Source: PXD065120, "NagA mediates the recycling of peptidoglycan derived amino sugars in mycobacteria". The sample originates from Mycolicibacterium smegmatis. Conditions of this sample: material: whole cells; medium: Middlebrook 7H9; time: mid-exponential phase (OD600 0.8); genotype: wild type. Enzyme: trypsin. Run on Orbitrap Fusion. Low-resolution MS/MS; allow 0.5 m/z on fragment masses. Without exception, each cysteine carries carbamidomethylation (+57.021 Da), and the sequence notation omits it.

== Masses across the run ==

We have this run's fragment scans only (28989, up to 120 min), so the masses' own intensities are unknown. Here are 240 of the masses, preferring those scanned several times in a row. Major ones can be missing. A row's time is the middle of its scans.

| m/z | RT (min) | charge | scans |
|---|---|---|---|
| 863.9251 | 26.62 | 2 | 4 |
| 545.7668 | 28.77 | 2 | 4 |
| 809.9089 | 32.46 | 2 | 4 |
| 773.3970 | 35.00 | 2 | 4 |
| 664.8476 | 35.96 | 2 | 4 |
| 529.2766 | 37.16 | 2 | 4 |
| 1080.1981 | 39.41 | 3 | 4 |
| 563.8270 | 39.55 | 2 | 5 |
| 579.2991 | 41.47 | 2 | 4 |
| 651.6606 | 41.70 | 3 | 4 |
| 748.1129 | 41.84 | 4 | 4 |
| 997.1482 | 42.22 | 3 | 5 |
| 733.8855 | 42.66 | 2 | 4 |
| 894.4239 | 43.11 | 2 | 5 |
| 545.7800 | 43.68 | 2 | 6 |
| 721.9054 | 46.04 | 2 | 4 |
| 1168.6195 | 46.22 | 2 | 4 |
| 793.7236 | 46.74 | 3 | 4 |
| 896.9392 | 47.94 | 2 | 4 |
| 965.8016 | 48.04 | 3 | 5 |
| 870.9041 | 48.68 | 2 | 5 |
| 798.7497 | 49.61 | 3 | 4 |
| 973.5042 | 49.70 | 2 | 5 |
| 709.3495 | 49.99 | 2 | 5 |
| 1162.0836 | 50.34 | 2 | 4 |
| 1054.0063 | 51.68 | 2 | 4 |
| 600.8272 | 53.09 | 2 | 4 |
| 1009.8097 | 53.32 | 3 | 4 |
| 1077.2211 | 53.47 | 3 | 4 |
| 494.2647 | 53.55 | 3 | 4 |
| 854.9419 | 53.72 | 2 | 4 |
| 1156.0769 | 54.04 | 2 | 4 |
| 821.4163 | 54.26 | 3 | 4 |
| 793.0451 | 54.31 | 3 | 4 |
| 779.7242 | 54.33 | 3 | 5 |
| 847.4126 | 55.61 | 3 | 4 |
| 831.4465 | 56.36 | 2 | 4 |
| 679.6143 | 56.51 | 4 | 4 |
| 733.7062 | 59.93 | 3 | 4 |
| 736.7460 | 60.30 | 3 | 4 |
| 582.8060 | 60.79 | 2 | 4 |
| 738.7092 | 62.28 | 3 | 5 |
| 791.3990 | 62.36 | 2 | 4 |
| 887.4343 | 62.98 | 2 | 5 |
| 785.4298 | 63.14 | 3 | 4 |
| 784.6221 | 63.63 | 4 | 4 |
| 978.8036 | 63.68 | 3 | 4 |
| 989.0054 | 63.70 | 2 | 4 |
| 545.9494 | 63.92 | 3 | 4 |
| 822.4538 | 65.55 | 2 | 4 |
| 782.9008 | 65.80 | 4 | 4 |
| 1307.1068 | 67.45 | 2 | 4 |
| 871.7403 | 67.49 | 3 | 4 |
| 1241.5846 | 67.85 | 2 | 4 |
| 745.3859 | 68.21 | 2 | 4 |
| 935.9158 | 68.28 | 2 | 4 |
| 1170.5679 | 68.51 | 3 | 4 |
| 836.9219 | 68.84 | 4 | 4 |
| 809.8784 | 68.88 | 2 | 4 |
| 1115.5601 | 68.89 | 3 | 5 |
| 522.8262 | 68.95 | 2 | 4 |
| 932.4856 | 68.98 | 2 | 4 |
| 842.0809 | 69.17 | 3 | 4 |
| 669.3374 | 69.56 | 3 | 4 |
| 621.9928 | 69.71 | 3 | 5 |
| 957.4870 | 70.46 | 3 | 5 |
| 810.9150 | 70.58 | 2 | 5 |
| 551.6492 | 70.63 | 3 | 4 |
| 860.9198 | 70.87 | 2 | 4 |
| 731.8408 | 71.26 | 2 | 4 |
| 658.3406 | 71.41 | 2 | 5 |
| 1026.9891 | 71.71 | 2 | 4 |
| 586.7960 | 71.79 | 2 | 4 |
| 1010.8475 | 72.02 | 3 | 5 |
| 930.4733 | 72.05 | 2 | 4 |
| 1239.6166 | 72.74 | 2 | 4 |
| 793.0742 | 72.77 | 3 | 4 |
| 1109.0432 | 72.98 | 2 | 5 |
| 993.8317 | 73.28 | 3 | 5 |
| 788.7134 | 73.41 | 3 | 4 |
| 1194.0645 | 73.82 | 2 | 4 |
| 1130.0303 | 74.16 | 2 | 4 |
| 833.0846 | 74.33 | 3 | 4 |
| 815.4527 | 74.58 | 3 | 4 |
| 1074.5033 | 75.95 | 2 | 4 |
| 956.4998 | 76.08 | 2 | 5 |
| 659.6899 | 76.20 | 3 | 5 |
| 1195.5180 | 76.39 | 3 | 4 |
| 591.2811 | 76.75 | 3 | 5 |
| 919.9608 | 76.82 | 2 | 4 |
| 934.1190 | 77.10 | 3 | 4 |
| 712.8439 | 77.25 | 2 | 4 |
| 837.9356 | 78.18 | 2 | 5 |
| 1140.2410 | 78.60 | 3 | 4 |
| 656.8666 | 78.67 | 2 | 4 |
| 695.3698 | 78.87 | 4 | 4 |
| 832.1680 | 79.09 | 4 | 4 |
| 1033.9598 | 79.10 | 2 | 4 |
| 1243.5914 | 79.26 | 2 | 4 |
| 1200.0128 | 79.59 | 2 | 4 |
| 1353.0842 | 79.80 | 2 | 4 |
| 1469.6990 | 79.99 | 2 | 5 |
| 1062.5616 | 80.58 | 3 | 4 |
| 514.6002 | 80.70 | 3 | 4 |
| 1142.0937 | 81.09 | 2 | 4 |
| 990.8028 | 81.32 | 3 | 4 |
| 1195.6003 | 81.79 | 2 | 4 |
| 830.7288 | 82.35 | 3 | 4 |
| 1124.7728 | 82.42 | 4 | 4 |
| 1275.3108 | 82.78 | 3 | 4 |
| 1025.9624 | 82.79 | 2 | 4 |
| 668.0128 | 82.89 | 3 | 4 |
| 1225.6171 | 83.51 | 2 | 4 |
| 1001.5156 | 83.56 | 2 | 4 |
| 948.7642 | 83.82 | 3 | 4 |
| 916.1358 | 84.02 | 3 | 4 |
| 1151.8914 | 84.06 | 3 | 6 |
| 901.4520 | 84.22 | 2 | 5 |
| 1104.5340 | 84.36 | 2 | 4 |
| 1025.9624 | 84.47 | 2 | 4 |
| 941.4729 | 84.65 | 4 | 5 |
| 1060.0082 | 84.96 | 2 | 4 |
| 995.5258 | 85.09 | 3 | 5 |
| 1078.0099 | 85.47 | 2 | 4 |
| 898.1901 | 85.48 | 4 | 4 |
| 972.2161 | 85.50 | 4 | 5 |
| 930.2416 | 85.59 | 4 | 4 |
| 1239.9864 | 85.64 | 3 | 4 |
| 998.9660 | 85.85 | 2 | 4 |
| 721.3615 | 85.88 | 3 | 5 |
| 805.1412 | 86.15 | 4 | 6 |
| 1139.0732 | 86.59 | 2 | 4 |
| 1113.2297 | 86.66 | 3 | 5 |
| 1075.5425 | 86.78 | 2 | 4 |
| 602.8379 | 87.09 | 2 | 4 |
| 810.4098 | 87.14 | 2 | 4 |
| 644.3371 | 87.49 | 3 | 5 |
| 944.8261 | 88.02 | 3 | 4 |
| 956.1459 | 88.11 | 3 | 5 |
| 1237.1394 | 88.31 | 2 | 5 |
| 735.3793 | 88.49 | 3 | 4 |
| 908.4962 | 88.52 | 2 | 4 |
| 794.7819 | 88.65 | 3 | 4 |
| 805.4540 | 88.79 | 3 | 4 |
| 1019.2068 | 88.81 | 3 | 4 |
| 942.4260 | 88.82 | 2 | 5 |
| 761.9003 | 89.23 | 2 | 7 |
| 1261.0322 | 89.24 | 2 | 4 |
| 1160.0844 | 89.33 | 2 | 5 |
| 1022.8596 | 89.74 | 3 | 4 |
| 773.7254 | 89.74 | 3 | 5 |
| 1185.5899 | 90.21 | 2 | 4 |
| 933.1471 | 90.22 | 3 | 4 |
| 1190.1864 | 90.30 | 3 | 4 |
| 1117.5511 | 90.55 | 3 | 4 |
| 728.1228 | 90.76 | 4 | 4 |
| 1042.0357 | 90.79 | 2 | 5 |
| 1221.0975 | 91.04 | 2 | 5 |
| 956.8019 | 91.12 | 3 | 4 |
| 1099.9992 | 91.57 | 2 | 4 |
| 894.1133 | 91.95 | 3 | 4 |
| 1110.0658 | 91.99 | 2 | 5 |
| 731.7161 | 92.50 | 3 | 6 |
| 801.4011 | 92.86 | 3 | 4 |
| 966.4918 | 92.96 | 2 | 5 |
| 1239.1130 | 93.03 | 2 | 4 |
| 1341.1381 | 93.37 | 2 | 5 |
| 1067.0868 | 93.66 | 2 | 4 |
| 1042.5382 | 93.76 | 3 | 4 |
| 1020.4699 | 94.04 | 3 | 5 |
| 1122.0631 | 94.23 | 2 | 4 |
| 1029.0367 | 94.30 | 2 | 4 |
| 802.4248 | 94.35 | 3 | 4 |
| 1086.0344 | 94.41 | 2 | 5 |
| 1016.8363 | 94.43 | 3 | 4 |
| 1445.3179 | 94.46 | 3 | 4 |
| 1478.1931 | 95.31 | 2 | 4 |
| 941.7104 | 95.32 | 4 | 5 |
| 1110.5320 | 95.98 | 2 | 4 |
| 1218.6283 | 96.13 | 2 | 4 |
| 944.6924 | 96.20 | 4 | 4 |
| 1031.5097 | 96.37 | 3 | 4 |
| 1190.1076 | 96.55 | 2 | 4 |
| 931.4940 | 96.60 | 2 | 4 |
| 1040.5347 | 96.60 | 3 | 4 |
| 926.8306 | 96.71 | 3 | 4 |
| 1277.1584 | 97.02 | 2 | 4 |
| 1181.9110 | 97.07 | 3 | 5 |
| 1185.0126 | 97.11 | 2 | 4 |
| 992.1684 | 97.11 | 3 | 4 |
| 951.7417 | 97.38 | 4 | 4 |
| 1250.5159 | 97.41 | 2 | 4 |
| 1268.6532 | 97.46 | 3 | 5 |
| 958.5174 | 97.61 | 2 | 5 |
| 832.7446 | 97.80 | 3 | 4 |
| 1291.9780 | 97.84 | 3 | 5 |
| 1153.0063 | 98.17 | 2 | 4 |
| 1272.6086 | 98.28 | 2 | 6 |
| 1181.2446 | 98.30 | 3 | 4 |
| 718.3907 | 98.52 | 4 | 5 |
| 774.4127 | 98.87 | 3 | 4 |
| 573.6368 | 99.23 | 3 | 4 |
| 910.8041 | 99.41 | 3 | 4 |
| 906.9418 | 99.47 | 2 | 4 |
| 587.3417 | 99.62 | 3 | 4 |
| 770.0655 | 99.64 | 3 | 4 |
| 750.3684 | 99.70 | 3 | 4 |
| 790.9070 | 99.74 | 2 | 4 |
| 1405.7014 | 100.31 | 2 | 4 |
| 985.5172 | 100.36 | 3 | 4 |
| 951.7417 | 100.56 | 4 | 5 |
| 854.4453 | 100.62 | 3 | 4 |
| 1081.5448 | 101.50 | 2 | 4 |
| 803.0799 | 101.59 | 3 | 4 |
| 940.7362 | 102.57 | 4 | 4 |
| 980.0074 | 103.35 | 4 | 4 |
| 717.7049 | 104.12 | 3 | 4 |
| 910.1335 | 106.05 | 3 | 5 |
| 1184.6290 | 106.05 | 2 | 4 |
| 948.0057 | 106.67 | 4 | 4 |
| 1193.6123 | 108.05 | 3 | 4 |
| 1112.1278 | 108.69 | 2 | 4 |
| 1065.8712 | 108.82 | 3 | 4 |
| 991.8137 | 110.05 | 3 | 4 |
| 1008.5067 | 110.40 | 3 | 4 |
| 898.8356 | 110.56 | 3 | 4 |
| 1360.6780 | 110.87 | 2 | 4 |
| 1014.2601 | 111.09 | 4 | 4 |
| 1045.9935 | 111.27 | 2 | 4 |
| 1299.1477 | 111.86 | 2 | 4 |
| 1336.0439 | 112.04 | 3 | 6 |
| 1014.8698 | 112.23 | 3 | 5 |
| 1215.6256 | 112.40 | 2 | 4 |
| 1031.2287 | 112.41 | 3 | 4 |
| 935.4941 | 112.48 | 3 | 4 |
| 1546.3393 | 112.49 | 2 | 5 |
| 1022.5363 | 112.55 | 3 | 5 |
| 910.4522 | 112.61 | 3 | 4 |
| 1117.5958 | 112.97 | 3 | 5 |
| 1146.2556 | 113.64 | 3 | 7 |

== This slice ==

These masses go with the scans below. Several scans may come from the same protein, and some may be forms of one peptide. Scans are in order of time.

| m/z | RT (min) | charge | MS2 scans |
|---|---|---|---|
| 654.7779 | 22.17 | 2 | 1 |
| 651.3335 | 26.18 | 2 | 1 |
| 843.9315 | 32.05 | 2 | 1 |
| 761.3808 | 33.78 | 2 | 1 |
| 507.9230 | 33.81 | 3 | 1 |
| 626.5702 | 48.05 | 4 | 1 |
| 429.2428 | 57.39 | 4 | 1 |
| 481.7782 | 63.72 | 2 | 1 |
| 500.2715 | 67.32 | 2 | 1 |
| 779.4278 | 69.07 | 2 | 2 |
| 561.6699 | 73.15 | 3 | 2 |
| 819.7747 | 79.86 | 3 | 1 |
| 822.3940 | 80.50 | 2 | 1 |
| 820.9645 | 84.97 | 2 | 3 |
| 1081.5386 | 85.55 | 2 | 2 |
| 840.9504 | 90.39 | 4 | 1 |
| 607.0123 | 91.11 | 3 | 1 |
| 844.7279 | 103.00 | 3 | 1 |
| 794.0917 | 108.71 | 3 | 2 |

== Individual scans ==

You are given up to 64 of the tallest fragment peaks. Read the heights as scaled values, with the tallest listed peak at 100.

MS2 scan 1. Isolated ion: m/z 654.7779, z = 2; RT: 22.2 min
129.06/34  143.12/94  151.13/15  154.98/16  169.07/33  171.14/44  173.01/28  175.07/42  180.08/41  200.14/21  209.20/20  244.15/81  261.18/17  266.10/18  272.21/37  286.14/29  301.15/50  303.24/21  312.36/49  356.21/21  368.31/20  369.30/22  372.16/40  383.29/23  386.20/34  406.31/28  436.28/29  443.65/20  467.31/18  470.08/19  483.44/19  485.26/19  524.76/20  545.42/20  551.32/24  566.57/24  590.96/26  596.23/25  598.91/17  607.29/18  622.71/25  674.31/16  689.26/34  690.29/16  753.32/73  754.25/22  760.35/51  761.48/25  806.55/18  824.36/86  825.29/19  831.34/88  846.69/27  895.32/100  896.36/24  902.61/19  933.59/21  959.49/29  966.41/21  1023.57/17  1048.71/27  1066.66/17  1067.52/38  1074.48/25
Fragment annotation: y1 +R at 175.07; y3 +M[Oxidation]N at 436.28; y4 +D at 551.32; y6 +SD at 753.32; y7 +A at 824.36; y8 +A at 895.32; y9 +A at 966.41; y10 +G at 1023.57; b2 +GL at 171.14; b3 +D at 286.14; b6 +GAA at 485.26; b6-H2O at 467.31; a2 at 143.12; a5 at 386.20; y6+i at 754.25; y7+i at 825.29; y8+i at 896.36
Best match: GLDGAAASDDM[Oxidation]NR (0.99)
From: Cobaltochelatase, CobN subunit (cobN, A0QZ17)

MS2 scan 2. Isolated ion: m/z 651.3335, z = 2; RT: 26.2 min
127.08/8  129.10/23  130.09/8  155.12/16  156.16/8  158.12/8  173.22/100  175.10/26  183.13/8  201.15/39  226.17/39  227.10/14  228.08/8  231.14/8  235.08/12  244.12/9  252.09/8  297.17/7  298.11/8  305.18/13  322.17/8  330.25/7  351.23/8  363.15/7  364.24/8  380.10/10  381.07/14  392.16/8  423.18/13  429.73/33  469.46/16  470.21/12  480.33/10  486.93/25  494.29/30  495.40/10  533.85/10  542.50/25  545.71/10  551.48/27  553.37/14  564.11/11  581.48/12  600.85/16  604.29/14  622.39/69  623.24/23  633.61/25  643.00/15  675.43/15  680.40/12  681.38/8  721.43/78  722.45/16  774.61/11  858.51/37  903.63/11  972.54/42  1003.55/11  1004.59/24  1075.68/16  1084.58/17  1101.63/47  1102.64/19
Fragment annotation: y1 +R at 175.10; y2 +F at 322.17; y3 +T at 423.18; y4 +A at 494.29; y5 +Q at 622.39; y6 +V at 721.43; y7 +H at 858.51; y7²⁺ at 429.73; y8 +N at 972.54; y8²⁺ at 486.93; y9 +E at 1101.63; y9²⁺ at 551.48; y10²⁺ +V at 600.85; b2 +TV at 201.15; b3 +E at 330.25; b6 +NHV at 680.40; y1-NH3 at 158.12; y2-NH3 at 305.18; y9-NH3 at 1084.58; b2-H2O at 183.13; a2 at 173.22; y4+i at 495.40; y5+i at 623.24; y6+i at 722.45; y9+i at 1102.64
Best match: TVENHVQATFR (0.99)
From: DNA-binding response regulator, LuxR family protein (MSMEG_3240, A0QXB5)

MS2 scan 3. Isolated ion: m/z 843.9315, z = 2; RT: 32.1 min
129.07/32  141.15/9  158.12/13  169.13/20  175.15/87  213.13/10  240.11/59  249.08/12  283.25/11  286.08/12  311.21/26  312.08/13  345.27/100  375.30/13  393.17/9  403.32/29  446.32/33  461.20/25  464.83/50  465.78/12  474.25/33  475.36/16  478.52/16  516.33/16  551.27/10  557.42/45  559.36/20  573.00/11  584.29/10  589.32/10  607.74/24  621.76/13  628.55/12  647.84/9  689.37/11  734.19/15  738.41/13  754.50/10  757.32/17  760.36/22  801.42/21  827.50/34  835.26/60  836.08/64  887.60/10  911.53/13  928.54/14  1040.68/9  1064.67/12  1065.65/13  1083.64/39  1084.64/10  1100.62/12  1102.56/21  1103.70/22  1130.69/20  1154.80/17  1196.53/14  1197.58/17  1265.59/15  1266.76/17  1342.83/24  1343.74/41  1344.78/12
Fragment annotation: y1 +R at 175.15; y3 +AV at 345.27; y5 +PD at 557.42; y8 +NTR at 928.54; y8²⁺ at 464.83; y10 +GD at 1100.62; b2 +AP at 169.13; b3 +A at 240.11; b4 +A at 311.21; b5 +Y at 474.25; b11 at 1130.69; y1-NH3 at 158.12; y8-NH3 at 911.53; a2 at 141.15; a4 at 283.25; a5 at 446.32; a6 at 559.36; a11 at 1102.56; parent-H2O²⁺ at 835.26
Best match: APAAYIGDNTRPDAVR (0.99)
From: Cobaltochelatase, CobN subunit (cobN, A0QZ17)

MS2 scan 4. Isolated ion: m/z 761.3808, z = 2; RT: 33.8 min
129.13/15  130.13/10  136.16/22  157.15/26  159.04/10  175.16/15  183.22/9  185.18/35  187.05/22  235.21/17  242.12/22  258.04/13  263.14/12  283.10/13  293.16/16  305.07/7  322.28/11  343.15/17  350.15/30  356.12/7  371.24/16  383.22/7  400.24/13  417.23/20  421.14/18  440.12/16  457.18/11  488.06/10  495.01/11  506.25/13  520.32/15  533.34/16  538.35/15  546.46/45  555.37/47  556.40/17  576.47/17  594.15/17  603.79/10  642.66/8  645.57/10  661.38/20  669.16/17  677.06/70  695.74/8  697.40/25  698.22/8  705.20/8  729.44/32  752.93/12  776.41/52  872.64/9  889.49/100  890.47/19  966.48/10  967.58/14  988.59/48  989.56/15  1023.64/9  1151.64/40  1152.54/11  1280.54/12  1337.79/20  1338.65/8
Fragment annotation: y3 +NRK at 417.23; y4 +E at 546.46; y5 +D at 661.38; y6 +D at 776.41; y7 +L at 889.49; y8 +V at 988.59; y8²⁺ at 495.01; y9 +Y at 1151.64; y9²⁺ at 576.47; y10 +E at 1280.54; y11 +G at 1337.79; b2 +LA at 185.18; b3 +G at 242.12; b4 +E at 371.24; y1-H2O at 129.13; y3-NH3 at 400.24; a2 at 157.15; a5 at 506.25; imm(Y) at 136.16; y7+i at 890.47; y8+i at 989.56; y9+i at 1152.54; y11+i at 1338.65
Best match: LAGEYVLDDENRK (0.99)
From: Cobaltochelatase, CobN subunit (cobN, A0QZ17)

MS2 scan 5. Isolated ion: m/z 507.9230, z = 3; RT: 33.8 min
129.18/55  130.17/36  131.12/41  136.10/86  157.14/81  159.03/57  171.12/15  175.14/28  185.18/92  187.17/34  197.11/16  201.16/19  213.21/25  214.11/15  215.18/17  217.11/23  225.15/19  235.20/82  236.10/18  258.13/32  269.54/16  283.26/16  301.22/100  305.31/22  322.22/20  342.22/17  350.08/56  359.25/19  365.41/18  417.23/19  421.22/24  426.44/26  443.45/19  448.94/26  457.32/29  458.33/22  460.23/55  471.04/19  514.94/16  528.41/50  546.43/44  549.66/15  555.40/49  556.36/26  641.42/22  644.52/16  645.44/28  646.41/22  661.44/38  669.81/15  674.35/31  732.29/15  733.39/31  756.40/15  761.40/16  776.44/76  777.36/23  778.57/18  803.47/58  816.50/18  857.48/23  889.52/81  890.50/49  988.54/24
The same neutral mass as scan 4, in a different charge state and at about the same time. The peaks in common include that scan's b2, y3, y4, y5, y6, y7 and y8.
Fragment annotation: y3 +NRK at 417.23; y4 +E at 546.43; y5 +D at 661.44; y6 +D at 776.44; y7 +L at 889.52; y8 +V at 988.54; b2 +LA at 185.18; y1-H2O at 129.18; a2 at 157.14; imm(Y) at 136.10; y6+i at 777.36; y7+i at 890.50
Best match: LAGEYVLDDENRK (0.99)
From: Cobaltochelatase, CobN subunit (cobN, A0QZ17)

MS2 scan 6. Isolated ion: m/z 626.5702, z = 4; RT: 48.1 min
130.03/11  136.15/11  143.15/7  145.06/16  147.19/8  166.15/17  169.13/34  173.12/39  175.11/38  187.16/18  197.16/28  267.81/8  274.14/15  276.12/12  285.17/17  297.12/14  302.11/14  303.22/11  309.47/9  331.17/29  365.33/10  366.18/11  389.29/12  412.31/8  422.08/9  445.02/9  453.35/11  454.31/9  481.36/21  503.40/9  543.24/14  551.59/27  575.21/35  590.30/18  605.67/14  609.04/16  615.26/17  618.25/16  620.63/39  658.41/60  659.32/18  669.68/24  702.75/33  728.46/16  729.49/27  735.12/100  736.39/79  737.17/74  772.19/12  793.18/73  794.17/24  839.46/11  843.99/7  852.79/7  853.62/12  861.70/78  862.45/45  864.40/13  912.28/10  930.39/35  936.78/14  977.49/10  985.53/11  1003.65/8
Fragment annotation: y1 +R at 175.11; y2 +R at 331.17; y2²⁺ at 166.15; y12²⁺ at 658.41; y14²⁺ +GV at 736.39; y15²⁺ +L at 793.18; y16²⁺ +H at 861.70; y18²⁺ +FH at 1003.65; y18³⁺ at 669.68; y19³⁺ +V at 702.75; y20³⁺ +P at 735.12; b2 +DG at 173.12; b3 +E at 302.11; b16³⁺ at 551.59; a2 at 145.06; a3 at 274.14; y17³⁺ or b18³⁺ at 620.63; b18²⁺ or y17²⁺ at 930.39
Best match: DGEPVFHHLGVSGFATHAVVDRR (0.99)
From: Zinc-type alcohol dehydrogenase (E subunit) AdhE (adhE1, I7F4P5)

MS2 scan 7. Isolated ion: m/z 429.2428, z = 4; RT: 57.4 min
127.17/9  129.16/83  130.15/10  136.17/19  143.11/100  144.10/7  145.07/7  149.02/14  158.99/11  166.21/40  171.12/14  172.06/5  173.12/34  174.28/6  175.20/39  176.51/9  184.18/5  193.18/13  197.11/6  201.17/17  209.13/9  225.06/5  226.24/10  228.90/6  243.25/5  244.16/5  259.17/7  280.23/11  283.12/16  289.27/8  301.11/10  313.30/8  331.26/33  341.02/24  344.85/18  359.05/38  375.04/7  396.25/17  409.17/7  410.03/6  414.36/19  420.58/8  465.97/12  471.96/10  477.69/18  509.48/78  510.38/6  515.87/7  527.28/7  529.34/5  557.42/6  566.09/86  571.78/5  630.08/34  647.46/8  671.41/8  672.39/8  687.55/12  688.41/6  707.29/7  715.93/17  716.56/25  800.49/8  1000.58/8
Fragment annotation: y1 +R at 175.20; y2 +R at 331.26; y2²⁺ at 166.21; y4²⁺ +LD at 280.23; y5²⁺ +E at 344.85; y7²⁺ +LE at 465.97; y8²⁺ +S at 509.48; y9²⁺ +L at 566.09; y10²⁺ +K at 630.08; y11²⁺ +D at 687.55; y12²⁺ +G at 715.93; y12³⁺ at 477.69; b2 +GL at 171.12; y5-NH3 at 671.41; y6-NH3 at 800.49; a2 at 143.11; y2-H2O or a4 at 313.30
Best match: GLIGDKLSLEELDRR (0.99)
From: Fumarate hydratase class II (fumC, A0R2U8)

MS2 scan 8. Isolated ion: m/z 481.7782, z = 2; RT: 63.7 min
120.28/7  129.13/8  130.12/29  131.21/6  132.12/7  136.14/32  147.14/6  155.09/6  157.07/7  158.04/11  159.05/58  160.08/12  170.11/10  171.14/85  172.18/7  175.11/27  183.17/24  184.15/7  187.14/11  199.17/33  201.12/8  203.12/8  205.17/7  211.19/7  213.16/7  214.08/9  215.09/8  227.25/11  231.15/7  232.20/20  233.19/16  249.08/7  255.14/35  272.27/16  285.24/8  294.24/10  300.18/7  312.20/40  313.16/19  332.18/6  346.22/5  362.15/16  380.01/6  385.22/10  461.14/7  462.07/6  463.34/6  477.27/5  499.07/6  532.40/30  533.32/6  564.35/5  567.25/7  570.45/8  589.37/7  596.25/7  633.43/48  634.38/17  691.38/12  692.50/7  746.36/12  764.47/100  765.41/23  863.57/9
Fragment annotation: y1 +R at 175.11; y2 +P at 272.27; y3 +L at 385.22; y4 +F at 532.40; y5 +T at 633.43; y6 +M at 764.47; y7 +V at 863.57; b2 +VV at 199.17; b6 at 691.38; y1-H2O at 157.07; y1-NH3 at 158.04; b3-H2O at 312.20; a2 at 171.14; imm(F) at 120.28; y4+i at 533.32; y5+i at 634.38; y6+i at 765.41
Best match: VVMTFLPR (0.99)
From: Zinc-type alcohol dehydrogenase (E subunit) AdhE (adhE1, I7F4P5)

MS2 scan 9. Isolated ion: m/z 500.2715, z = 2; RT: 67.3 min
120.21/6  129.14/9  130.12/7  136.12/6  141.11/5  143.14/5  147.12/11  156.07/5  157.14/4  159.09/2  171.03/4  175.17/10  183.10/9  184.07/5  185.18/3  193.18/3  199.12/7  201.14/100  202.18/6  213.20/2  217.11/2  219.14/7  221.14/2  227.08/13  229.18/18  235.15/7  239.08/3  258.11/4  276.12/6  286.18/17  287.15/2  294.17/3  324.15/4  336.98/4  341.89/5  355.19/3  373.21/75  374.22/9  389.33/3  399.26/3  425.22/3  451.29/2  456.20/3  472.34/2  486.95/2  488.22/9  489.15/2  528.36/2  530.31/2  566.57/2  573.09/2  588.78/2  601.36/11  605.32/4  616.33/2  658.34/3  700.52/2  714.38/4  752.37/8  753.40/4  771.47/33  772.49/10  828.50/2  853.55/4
Fragment annotation: y1 +K at 147.12; y2 +E at 276.12; y3 +P at 373.21; y4 +D at 488.22; y5 +L at 601.36; y6 +L at 714.38; y7 +G at 771.47; b2 +DL at 229.18; b3 +G at 286.18; b4 +L at 399.26; b8 at 853.55; y1-H2O at 129.14; y3-H2O at 355.19; a2 at 201.14; y3+i at 374.22; y4+i at 489.15; y7+i at 772.49
Best match: DLGLLDPEK (0.99)
From: Fumarate hydratase class II (fumC, A0R2U8)

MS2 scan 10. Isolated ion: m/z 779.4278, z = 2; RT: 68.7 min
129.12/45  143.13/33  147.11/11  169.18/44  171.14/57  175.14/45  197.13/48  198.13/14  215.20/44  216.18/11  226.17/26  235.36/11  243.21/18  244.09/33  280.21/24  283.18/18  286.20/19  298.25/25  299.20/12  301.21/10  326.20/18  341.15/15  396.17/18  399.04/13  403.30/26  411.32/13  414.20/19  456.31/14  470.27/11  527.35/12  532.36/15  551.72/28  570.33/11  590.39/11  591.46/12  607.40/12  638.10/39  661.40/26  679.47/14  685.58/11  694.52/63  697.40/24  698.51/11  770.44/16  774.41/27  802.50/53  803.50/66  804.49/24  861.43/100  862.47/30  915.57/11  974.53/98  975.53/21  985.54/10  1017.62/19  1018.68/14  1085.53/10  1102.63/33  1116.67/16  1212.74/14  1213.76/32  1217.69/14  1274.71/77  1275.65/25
Against scan 7, the neutral mass is about 156.10 Da lighter. The peaks in common include scan 7's b2 and y1. Shifted by that mass, divided by the ion's charge: that scan's y12²⁺ to 638.10 (y11²⁺ here).
Fragment annotation: y1 +R at 175.14; y3 +LD at 403.30; y4 +E at 532.36; y5 +E at 661.40; y6 +L at 774.41; y7 +S at 861.43; y8 +L at 974.53; y9 +K at 1102.63; y10 +D at 1217.69; y11 +G at 1274.71; y11²⁺ at 638.10; y12²⁺ +I at 694.52; b2 +GL at 171.14; b4 +IG at 341.15; b5 +D at 456.31; b7 +KL at 697.40; b7-H2O at 679.47; a2 at 143.13; parent-H2O²⁺ at 770.44; b7+i at 698.51; y7+i at 862.47; y8+i at 975.53; y11+i at 1275.65
Best match: GLIGDKLSLEELDR (0.99)
From: Fumarate hydratase class II (fumC, A0R2U8)

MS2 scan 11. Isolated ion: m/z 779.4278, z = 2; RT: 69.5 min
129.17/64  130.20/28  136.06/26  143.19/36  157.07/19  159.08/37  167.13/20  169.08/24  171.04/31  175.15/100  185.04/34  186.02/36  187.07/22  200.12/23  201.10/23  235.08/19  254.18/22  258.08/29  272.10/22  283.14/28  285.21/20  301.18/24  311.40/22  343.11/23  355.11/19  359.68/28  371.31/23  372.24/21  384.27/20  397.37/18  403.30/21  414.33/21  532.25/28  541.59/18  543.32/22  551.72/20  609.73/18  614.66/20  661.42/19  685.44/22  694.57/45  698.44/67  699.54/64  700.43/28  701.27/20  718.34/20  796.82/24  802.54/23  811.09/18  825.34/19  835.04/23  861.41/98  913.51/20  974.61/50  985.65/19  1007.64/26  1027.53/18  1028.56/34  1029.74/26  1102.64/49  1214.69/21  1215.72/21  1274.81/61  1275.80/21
The same precursor as scan 10. Shared peaks include scan 10's y3, y4, y5, y7, y8, y9, y11 and y12²⁺.
Fragment annotation: y1 +R at 175.15; y3 +LD at 403.30; y4 +E at 532.25; y5 +E at 661.42; y7 +SL at 861.41; y8 +L at 974.61; y9 +K at 1102.64; y11 +GD at 1274.81; y12²⁺ +I at 694.57; b2 +GL at 171.04; y1-H2O at 157.07; a2 at 143.19; y11+i at 1275.80
Best match: GLIGDKLSLEELDR (0.99)
From: Fumarate hydratase class II (fumC, A0R2U8)

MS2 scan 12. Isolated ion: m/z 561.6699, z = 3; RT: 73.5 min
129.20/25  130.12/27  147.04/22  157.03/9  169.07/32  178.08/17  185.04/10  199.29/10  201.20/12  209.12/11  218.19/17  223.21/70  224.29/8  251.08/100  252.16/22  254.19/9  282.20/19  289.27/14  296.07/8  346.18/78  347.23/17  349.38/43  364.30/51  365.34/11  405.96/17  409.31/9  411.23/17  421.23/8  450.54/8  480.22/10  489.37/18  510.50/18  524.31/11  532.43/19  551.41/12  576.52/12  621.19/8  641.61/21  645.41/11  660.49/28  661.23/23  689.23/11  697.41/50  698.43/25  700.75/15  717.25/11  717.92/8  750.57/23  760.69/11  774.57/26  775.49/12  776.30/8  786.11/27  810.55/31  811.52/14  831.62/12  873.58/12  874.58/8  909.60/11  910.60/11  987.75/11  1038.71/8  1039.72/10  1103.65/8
Fragment annotation: y1 +K at 147.04; y2 +A at 218.19; y3 +A at 289.27; y5 +SL at 489.37; y7 +HA at 697.41; y7²⁺ at 349.38; y8 +L at 810.55; y8²⁺ at 405.96; y9 +V at 909.60; y10 +E at 1038.71; y11²⁺ +L at 576.52; y13²⁺ +PA at 660.49; y14²⁺ +I at 717.25; b2 +HL at 251.08; b3 +I at 364.30; b5 +PA at 532.43; b6 +L at 645.41; b7 +E at 774.57; b8 +V at 873.58; b12²⁺ at 641.61; y1-H2O at 129.20; y1-NH3 at 130.12; y2-NH3 at 201.20; a2 at 223.21; b3+i at 365.34; y7+i at 698.43; b7+i at 775.49; y8+i at 811.52; b8+i at 874.58
Best match: HLIPALEVLHASLAAK (0.99)
From: Fumarate hydratase class II (fumC, A0R2U8)

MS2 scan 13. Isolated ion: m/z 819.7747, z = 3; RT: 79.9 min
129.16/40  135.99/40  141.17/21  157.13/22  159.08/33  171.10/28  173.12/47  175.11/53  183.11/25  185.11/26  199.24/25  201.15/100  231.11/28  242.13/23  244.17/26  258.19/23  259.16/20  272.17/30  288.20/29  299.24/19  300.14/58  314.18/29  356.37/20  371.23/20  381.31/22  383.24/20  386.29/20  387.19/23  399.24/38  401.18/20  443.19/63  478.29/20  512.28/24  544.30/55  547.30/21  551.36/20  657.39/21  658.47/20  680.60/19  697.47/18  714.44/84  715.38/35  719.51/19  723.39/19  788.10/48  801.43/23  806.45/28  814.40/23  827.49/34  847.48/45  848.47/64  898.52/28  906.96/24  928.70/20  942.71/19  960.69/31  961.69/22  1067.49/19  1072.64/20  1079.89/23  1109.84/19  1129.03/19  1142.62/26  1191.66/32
Fragment annotation: y1 +R at 175.11; y4 +PGG at 386.29; y5 +G at 443.19; y6 +T at 544.30; y7 +L at 657.39; y8 +G at 714.44; y9 +I at 827.49; y10 +A at 898.52; y23²⁺ at 1079.89; y24²⁺ +V at 1129.03; b2 +AE at 201.15; b3 +V at 300.14; b4 +V at 399.24; b5 +I at 512.28; y1-H2O at 157.13; b2-H2O at 183.11; b4-H2O at 381.31; a2 at 173.12; a3 at 272.17; a4 at 371.23; y8+i at 715.38
Best match: AEVVIEAAGHPAALETAIGLTGPGGR (0.99)
From: Zinc-type alcohol dehydrogenase (E subunit) AdhE (adhE1, I7F4P5)

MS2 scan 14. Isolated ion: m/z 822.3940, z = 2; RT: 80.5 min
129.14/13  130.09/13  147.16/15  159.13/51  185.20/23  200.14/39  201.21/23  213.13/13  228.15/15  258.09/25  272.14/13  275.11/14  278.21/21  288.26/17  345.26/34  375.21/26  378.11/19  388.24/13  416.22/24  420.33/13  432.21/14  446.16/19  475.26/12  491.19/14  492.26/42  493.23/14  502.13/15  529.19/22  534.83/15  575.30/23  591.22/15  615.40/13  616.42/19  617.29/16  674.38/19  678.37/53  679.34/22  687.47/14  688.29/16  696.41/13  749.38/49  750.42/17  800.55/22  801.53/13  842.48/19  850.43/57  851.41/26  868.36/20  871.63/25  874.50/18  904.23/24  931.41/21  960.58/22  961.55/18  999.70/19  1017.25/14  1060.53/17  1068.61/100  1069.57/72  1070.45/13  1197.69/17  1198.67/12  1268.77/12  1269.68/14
Fragment annotation: y2 +LR at 288.26; y3 +G at 345.26; y6 +TLD at 674.38; y8 +PA at 842.48; y10 +PE at 1068.61; y10²⁺ at 534.83; y11 +E at 1197.69; y12 +A at 1268.77; b3 +GMW at 375.21; b4 +A at 446.16; b5 +E at 575.30; imm(W) at 159.13; y10+i at 1069.57; y11+i at 1198.67
Best match: GMWAEPEPATLDGLR as its M+1 isotope (0.90)
From: Cobaltochelatase, CobN subunit (cobN, A0QZ17)

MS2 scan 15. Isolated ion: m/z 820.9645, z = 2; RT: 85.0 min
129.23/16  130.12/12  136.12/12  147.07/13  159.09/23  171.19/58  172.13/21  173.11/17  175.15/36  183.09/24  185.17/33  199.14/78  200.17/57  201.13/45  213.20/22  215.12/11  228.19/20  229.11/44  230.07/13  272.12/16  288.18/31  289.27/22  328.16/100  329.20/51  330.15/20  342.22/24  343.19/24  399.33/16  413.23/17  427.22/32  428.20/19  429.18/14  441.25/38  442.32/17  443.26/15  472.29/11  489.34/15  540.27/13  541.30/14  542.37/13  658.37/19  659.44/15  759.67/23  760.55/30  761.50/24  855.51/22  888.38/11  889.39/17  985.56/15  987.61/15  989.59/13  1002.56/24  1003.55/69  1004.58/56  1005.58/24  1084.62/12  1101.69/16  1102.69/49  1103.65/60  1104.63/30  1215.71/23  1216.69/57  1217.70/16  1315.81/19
Fragment annotation: y1 +R at 175.15; y2 +L at 288.18; y6 at 658.37; y8 +ET at 888.38; y9 +N at 1002.56; y10 +V at 1101.69; b2 +VV at 199.14; b3 +E at 328.16; b4 +V at 427.22; b5 +L at 540.27; a2 at 171.19
Best match: VVEVLVNETGLAELR (0.99)
From: Fumarate hydratase class II (fumC, A0R2U8)

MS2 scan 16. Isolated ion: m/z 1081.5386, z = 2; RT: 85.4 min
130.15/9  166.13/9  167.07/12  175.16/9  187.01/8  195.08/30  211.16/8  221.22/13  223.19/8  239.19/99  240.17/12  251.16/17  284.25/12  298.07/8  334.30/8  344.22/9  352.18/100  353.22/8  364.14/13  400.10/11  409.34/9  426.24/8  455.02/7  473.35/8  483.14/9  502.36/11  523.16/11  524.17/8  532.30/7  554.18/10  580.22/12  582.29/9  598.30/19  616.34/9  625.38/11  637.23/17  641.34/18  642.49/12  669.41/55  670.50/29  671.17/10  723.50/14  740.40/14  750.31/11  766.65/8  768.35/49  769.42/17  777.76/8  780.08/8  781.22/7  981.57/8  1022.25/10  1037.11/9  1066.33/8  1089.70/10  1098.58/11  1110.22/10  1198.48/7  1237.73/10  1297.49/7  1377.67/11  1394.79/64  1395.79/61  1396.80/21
Fragment annotation: y1 +R at 175.16; y3 +YA at 409.34; y13 at 1394.79; b2 +TH at 239.19; b3 +L at 352.18; b5 +MD at 598.30; b6 +A at 669.41; b7 +V at 768.35; y19-H2O²⁺ at 1022.25; b2-H2O at 221.22; b3-H2O at 334.30; b5-H2O at 580.22; a2 at 211.16; a6 at 641.34; a7 at 740.40; b3+i at 353.22; b7+i at 769.42; y13+i at 1395.79
Best match: THLMDAVPVTLGQEFGGYAR (0.99)
From: Fumarate hydratase class II (fumC, A0R2U8)

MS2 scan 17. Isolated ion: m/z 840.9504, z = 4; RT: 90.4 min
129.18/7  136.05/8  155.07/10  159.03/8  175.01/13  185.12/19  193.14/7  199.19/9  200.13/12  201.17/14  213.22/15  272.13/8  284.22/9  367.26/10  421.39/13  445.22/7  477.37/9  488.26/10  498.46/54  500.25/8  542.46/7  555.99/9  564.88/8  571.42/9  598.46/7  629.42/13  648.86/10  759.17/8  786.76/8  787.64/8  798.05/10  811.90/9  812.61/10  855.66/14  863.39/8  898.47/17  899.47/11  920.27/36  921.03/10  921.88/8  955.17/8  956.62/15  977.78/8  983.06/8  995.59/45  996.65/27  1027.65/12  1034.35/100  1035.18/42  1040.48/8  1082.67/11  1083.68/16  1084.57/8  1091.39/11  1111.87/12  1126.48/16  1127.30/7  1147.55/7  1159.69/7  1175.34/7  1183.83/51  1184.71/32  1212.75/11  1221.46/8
Fragment annotation: y1 +R at 175.01; y4 +LLV at 500.25; y5 +E at 629.42; y7²⁺ +PD at 421.39; y8 +G at 898.47; y9 +P at 995.59; y9²⁺ at 498.46; y10²⁺ +D at 555.99; b15²⁺ at 811.90; b16²⁺ +S at 855.66; b17²⁺ +E at 920.27; b19²⁺ +LD at 1034.35; b21²⁺ +LA at 1126.48; b22²⁺ +D at 1183.83; b5-H2O at 477.37; imm(Y) at 136.05; y8+i at 899.47; y9+i at 996.65
Best match: IGAPRPYAESRPLTISELDLADPGPDELLVR (0.98)
From: Zinc-type alcohol dehydrogenase (E subunit) AdhE (adhE1, I7F4P5)

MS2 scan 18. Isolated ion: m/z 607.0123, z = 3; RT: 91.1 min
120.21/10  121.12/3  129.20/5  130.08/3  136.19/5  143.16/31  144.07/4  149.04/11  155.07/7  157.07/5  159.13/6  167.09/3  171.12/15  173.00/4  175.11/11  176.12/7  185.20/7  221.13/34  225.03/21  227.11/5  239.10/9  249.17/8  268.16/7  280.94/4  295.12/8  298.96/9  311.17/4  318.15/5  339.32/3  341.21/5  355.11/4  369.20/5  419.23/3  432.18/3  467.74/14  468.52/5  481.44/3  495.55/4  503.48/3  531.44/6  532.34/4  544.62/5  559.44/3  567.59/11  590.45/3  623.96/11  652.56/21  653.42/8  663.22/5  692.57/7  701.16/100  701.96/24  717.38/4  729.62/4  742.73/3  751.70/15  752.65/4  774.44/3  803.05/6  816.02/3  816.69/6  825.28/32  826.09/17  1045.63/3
Fragment annotation: y1 +R at 175.11; y8²⁺ at 503.48; y10²⁺ +AG at 567.59; y11²⁺ +L at 623.96; y12²⁺ +G at 652.56; y13²⁺ +P at 701.16; y13³⁺ at 467.74; y14²⁺ +T at 751.70; y15²⁺ +F at 825.28; b2 +AV at 171.12; b3 +F at 318.15; b4 +T at 419.23; a2 at 143.16; imm(F) at 120.21; imm(Y) at 136.19
Best match: AVFTPGLAGLVLGEYRR (0.99)
From: DNA-binding response regulator, LuxR family protein (MSMEG_3240, A0QXB5)

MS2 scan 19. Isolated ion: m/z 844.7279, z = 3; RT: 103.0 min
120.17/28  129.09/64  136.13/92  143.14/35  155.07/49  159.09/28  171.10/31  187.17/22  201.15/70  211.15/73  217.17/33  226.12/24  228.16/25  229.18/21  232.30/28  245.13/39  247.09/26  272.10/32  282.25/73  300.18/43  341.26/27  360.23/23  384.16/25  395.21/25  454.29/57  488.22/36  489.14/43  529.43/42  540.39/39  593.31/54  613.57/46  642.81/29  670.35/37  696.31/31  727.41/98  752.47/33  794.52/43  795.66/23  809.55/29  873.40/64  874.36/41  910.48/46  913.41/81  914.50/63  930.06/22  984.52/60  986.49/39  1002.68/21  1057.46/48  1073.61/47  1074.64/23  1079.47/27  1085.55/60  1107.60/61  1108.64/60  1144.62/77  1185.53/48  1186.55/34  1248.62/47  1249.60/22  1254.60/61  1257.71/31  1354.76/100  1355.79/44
Fragment annotation: y2 +GR at 232.30; y3 +Y at 395.21; y6 +GFA at 670.35; y7 +G at 727.41; y8 +W at 913.41; y9 +A at 984.52; y10 +T at 1085.55; y11 +Y at 1248.62; b7 at 873.40; b8 +L at 986.49; b9 +A at 1057.46; b9²⁺ at 529.43; b10 +Q at 1185.53; b10²⁺ at 593.31; b11²⁺ +V at 642.81; imm(F) at 120.17; imm(Y) at 136.13; imm(W) at 159.09; b7+i at 874.36; b10+i at 1186.55; y11+i at 1249.60
Best match: NWRDDADLAQVYTAWGGFAYGR (0.99)
From: Cobaltochelatase, CobN subunit (cobN, A0QZ17)

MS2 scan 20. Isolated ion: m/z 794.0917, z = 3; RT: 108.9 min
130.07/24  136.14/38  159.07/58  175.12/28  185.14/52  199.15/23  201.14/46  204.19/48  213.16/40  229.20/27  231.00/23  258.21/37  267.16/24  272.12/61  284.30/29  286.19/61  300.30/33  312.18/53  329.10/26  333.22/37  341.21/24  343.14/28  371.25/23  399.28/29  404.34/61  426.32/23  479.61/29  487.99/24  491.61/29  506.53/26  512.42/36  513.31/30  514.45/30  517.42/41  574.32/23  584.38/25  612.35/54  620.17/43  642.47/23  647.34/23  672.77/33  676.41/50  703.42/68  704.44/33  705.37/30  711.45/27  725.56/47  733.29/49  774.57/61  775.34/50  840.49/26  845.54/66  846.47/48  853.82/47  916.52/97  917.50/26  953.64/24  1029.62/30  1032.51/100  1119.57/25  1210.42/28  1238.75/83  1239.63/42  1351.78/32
Compared with scan 9, the neutral mass is about 1380.72 Da heavier. Recurring here: that scan's b2, b3 and b4.
Fragment annotation: y2 +GK at 204.19; y3 +E at 333.22; y4 +A at 404.34; y5 +I at 517.42; y7 +GE at 703.42; y8 +A at 774.57; y9 +A at 845.54; y10 +A at 916.52; y11 +I at 1029.62; b2 +DL at 229.20; b3 +G at 286.19; b4 +L at 399.28; b5 +L at 512.42; b9²⁺ at 491.61; b11²⁺ +AD at 584.38; b12 +A at 1238.75; b12²⁺ at 620.17; b13 +I at 1351.78; b13²⁺ at 676.41; b14²⁺ +I at 733.29; a2 at 201.14; a3 at 258.21; a4 at 371.25; a9 at 953.64; y7+i at 704.44; y10+i at 917.50; b12+i at 1239.63
Best match: DLGLLDPEKADAIIAAAGEIAEGK (0.99)
From: Fumarate hydratase class II (fumC, A0R2U8)

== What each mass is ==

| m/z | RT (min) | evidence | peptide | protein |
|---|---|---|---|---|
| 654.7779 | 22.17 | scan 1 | GLDGAAASDDM[Oxidation]NR | cobN |
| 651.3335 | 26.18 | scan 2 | TVENHVQATFR | DNA-binding response regulator, LuxR family protein (A0QXB5) |
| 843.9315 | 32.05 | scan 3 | APAAYIGDNTRPDAVR | cobN |
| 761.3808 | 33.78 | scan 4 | LAGEYVLDDENRK | cobN |
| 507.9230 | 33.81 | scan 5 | LAGEYVLDDENRK | cobN |
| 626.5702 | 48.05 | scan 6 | DGEPVFHHLGVSGFATHAVVDRR | adhE1 |
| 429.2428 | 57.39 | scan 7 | GLIGDKLSLEELDRR | fumC |
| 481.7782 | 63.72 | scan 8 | VVMTFLPR | adhE1 |
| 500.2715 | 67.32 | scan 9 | DLGLLDPEK | fumC |
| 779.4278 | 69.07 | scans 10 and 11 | GLIGDKLSLEELDR | fumC |
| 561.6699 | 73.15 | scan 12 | HLIPALEVLHASLAAK | fumC |
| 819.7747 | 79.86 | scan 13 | AEVVIEAAGHPAALETAIGLTGPGGR | adhE1 |
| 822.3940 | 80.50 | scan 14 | GMWAEPEPATLDGLR as its M+1 isotope | cobN |
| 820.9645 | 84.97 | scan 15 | VVEVLVNETGLAELR | fumC |
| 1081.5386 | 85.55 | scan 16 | THLMDAVPVTLGQEFGGYAR | fumC |
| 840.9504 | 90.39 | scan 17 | IGAPRPYAESRPLTISELDLADPGPDELLVR | adhE1 |
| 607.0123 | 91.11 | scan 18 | AVFTPGLAGLVLGEYRR | DNA-binding response regulator, LuxR family protein (A0QXB5) |
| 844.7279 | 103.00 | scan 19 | NWRDDADLAQVYTAWGGFAYGR | cobN |
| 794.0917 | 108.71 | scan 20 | DLGLLDPEKADAIIAAAGEIAEGK | fumC |

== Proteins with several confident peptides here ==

- Scans 1, 3, 4, 5, 14 and 19: 5 peptides of Cobaltochelatase, CobN subunit (cobN, A0QZ17). These scans cover residues 996-1030, 1073-1088, 1149-1161 and 1185-1199 of its 1211 residues.
- Scans 2 and 18: 2 peptides of DNA-binding response regulator, LuxR family protein (MSMEG_3240, A0QXB5). These scans cover residues 127-143 and 188-198 of its 219 residues.
- Scans 6, 8, 13 and 17: 4 peptides of Zinc-type alcohol dehydrogenase (E subunit) AdhE (adhE1, I7F4P5). These scans cover residues 11-41, 88-95, 132-154 and 250-275 of its 363 residues.
- Scans 7, 9, 10, 11, 12, 15, 16 and 20: 7 peptides of Fumarate hydratase class II (fumC, A0R2U8). These scans cover residues 65-88, 156-171, 184-203, 243-257 and 441-455 of its 468 residues.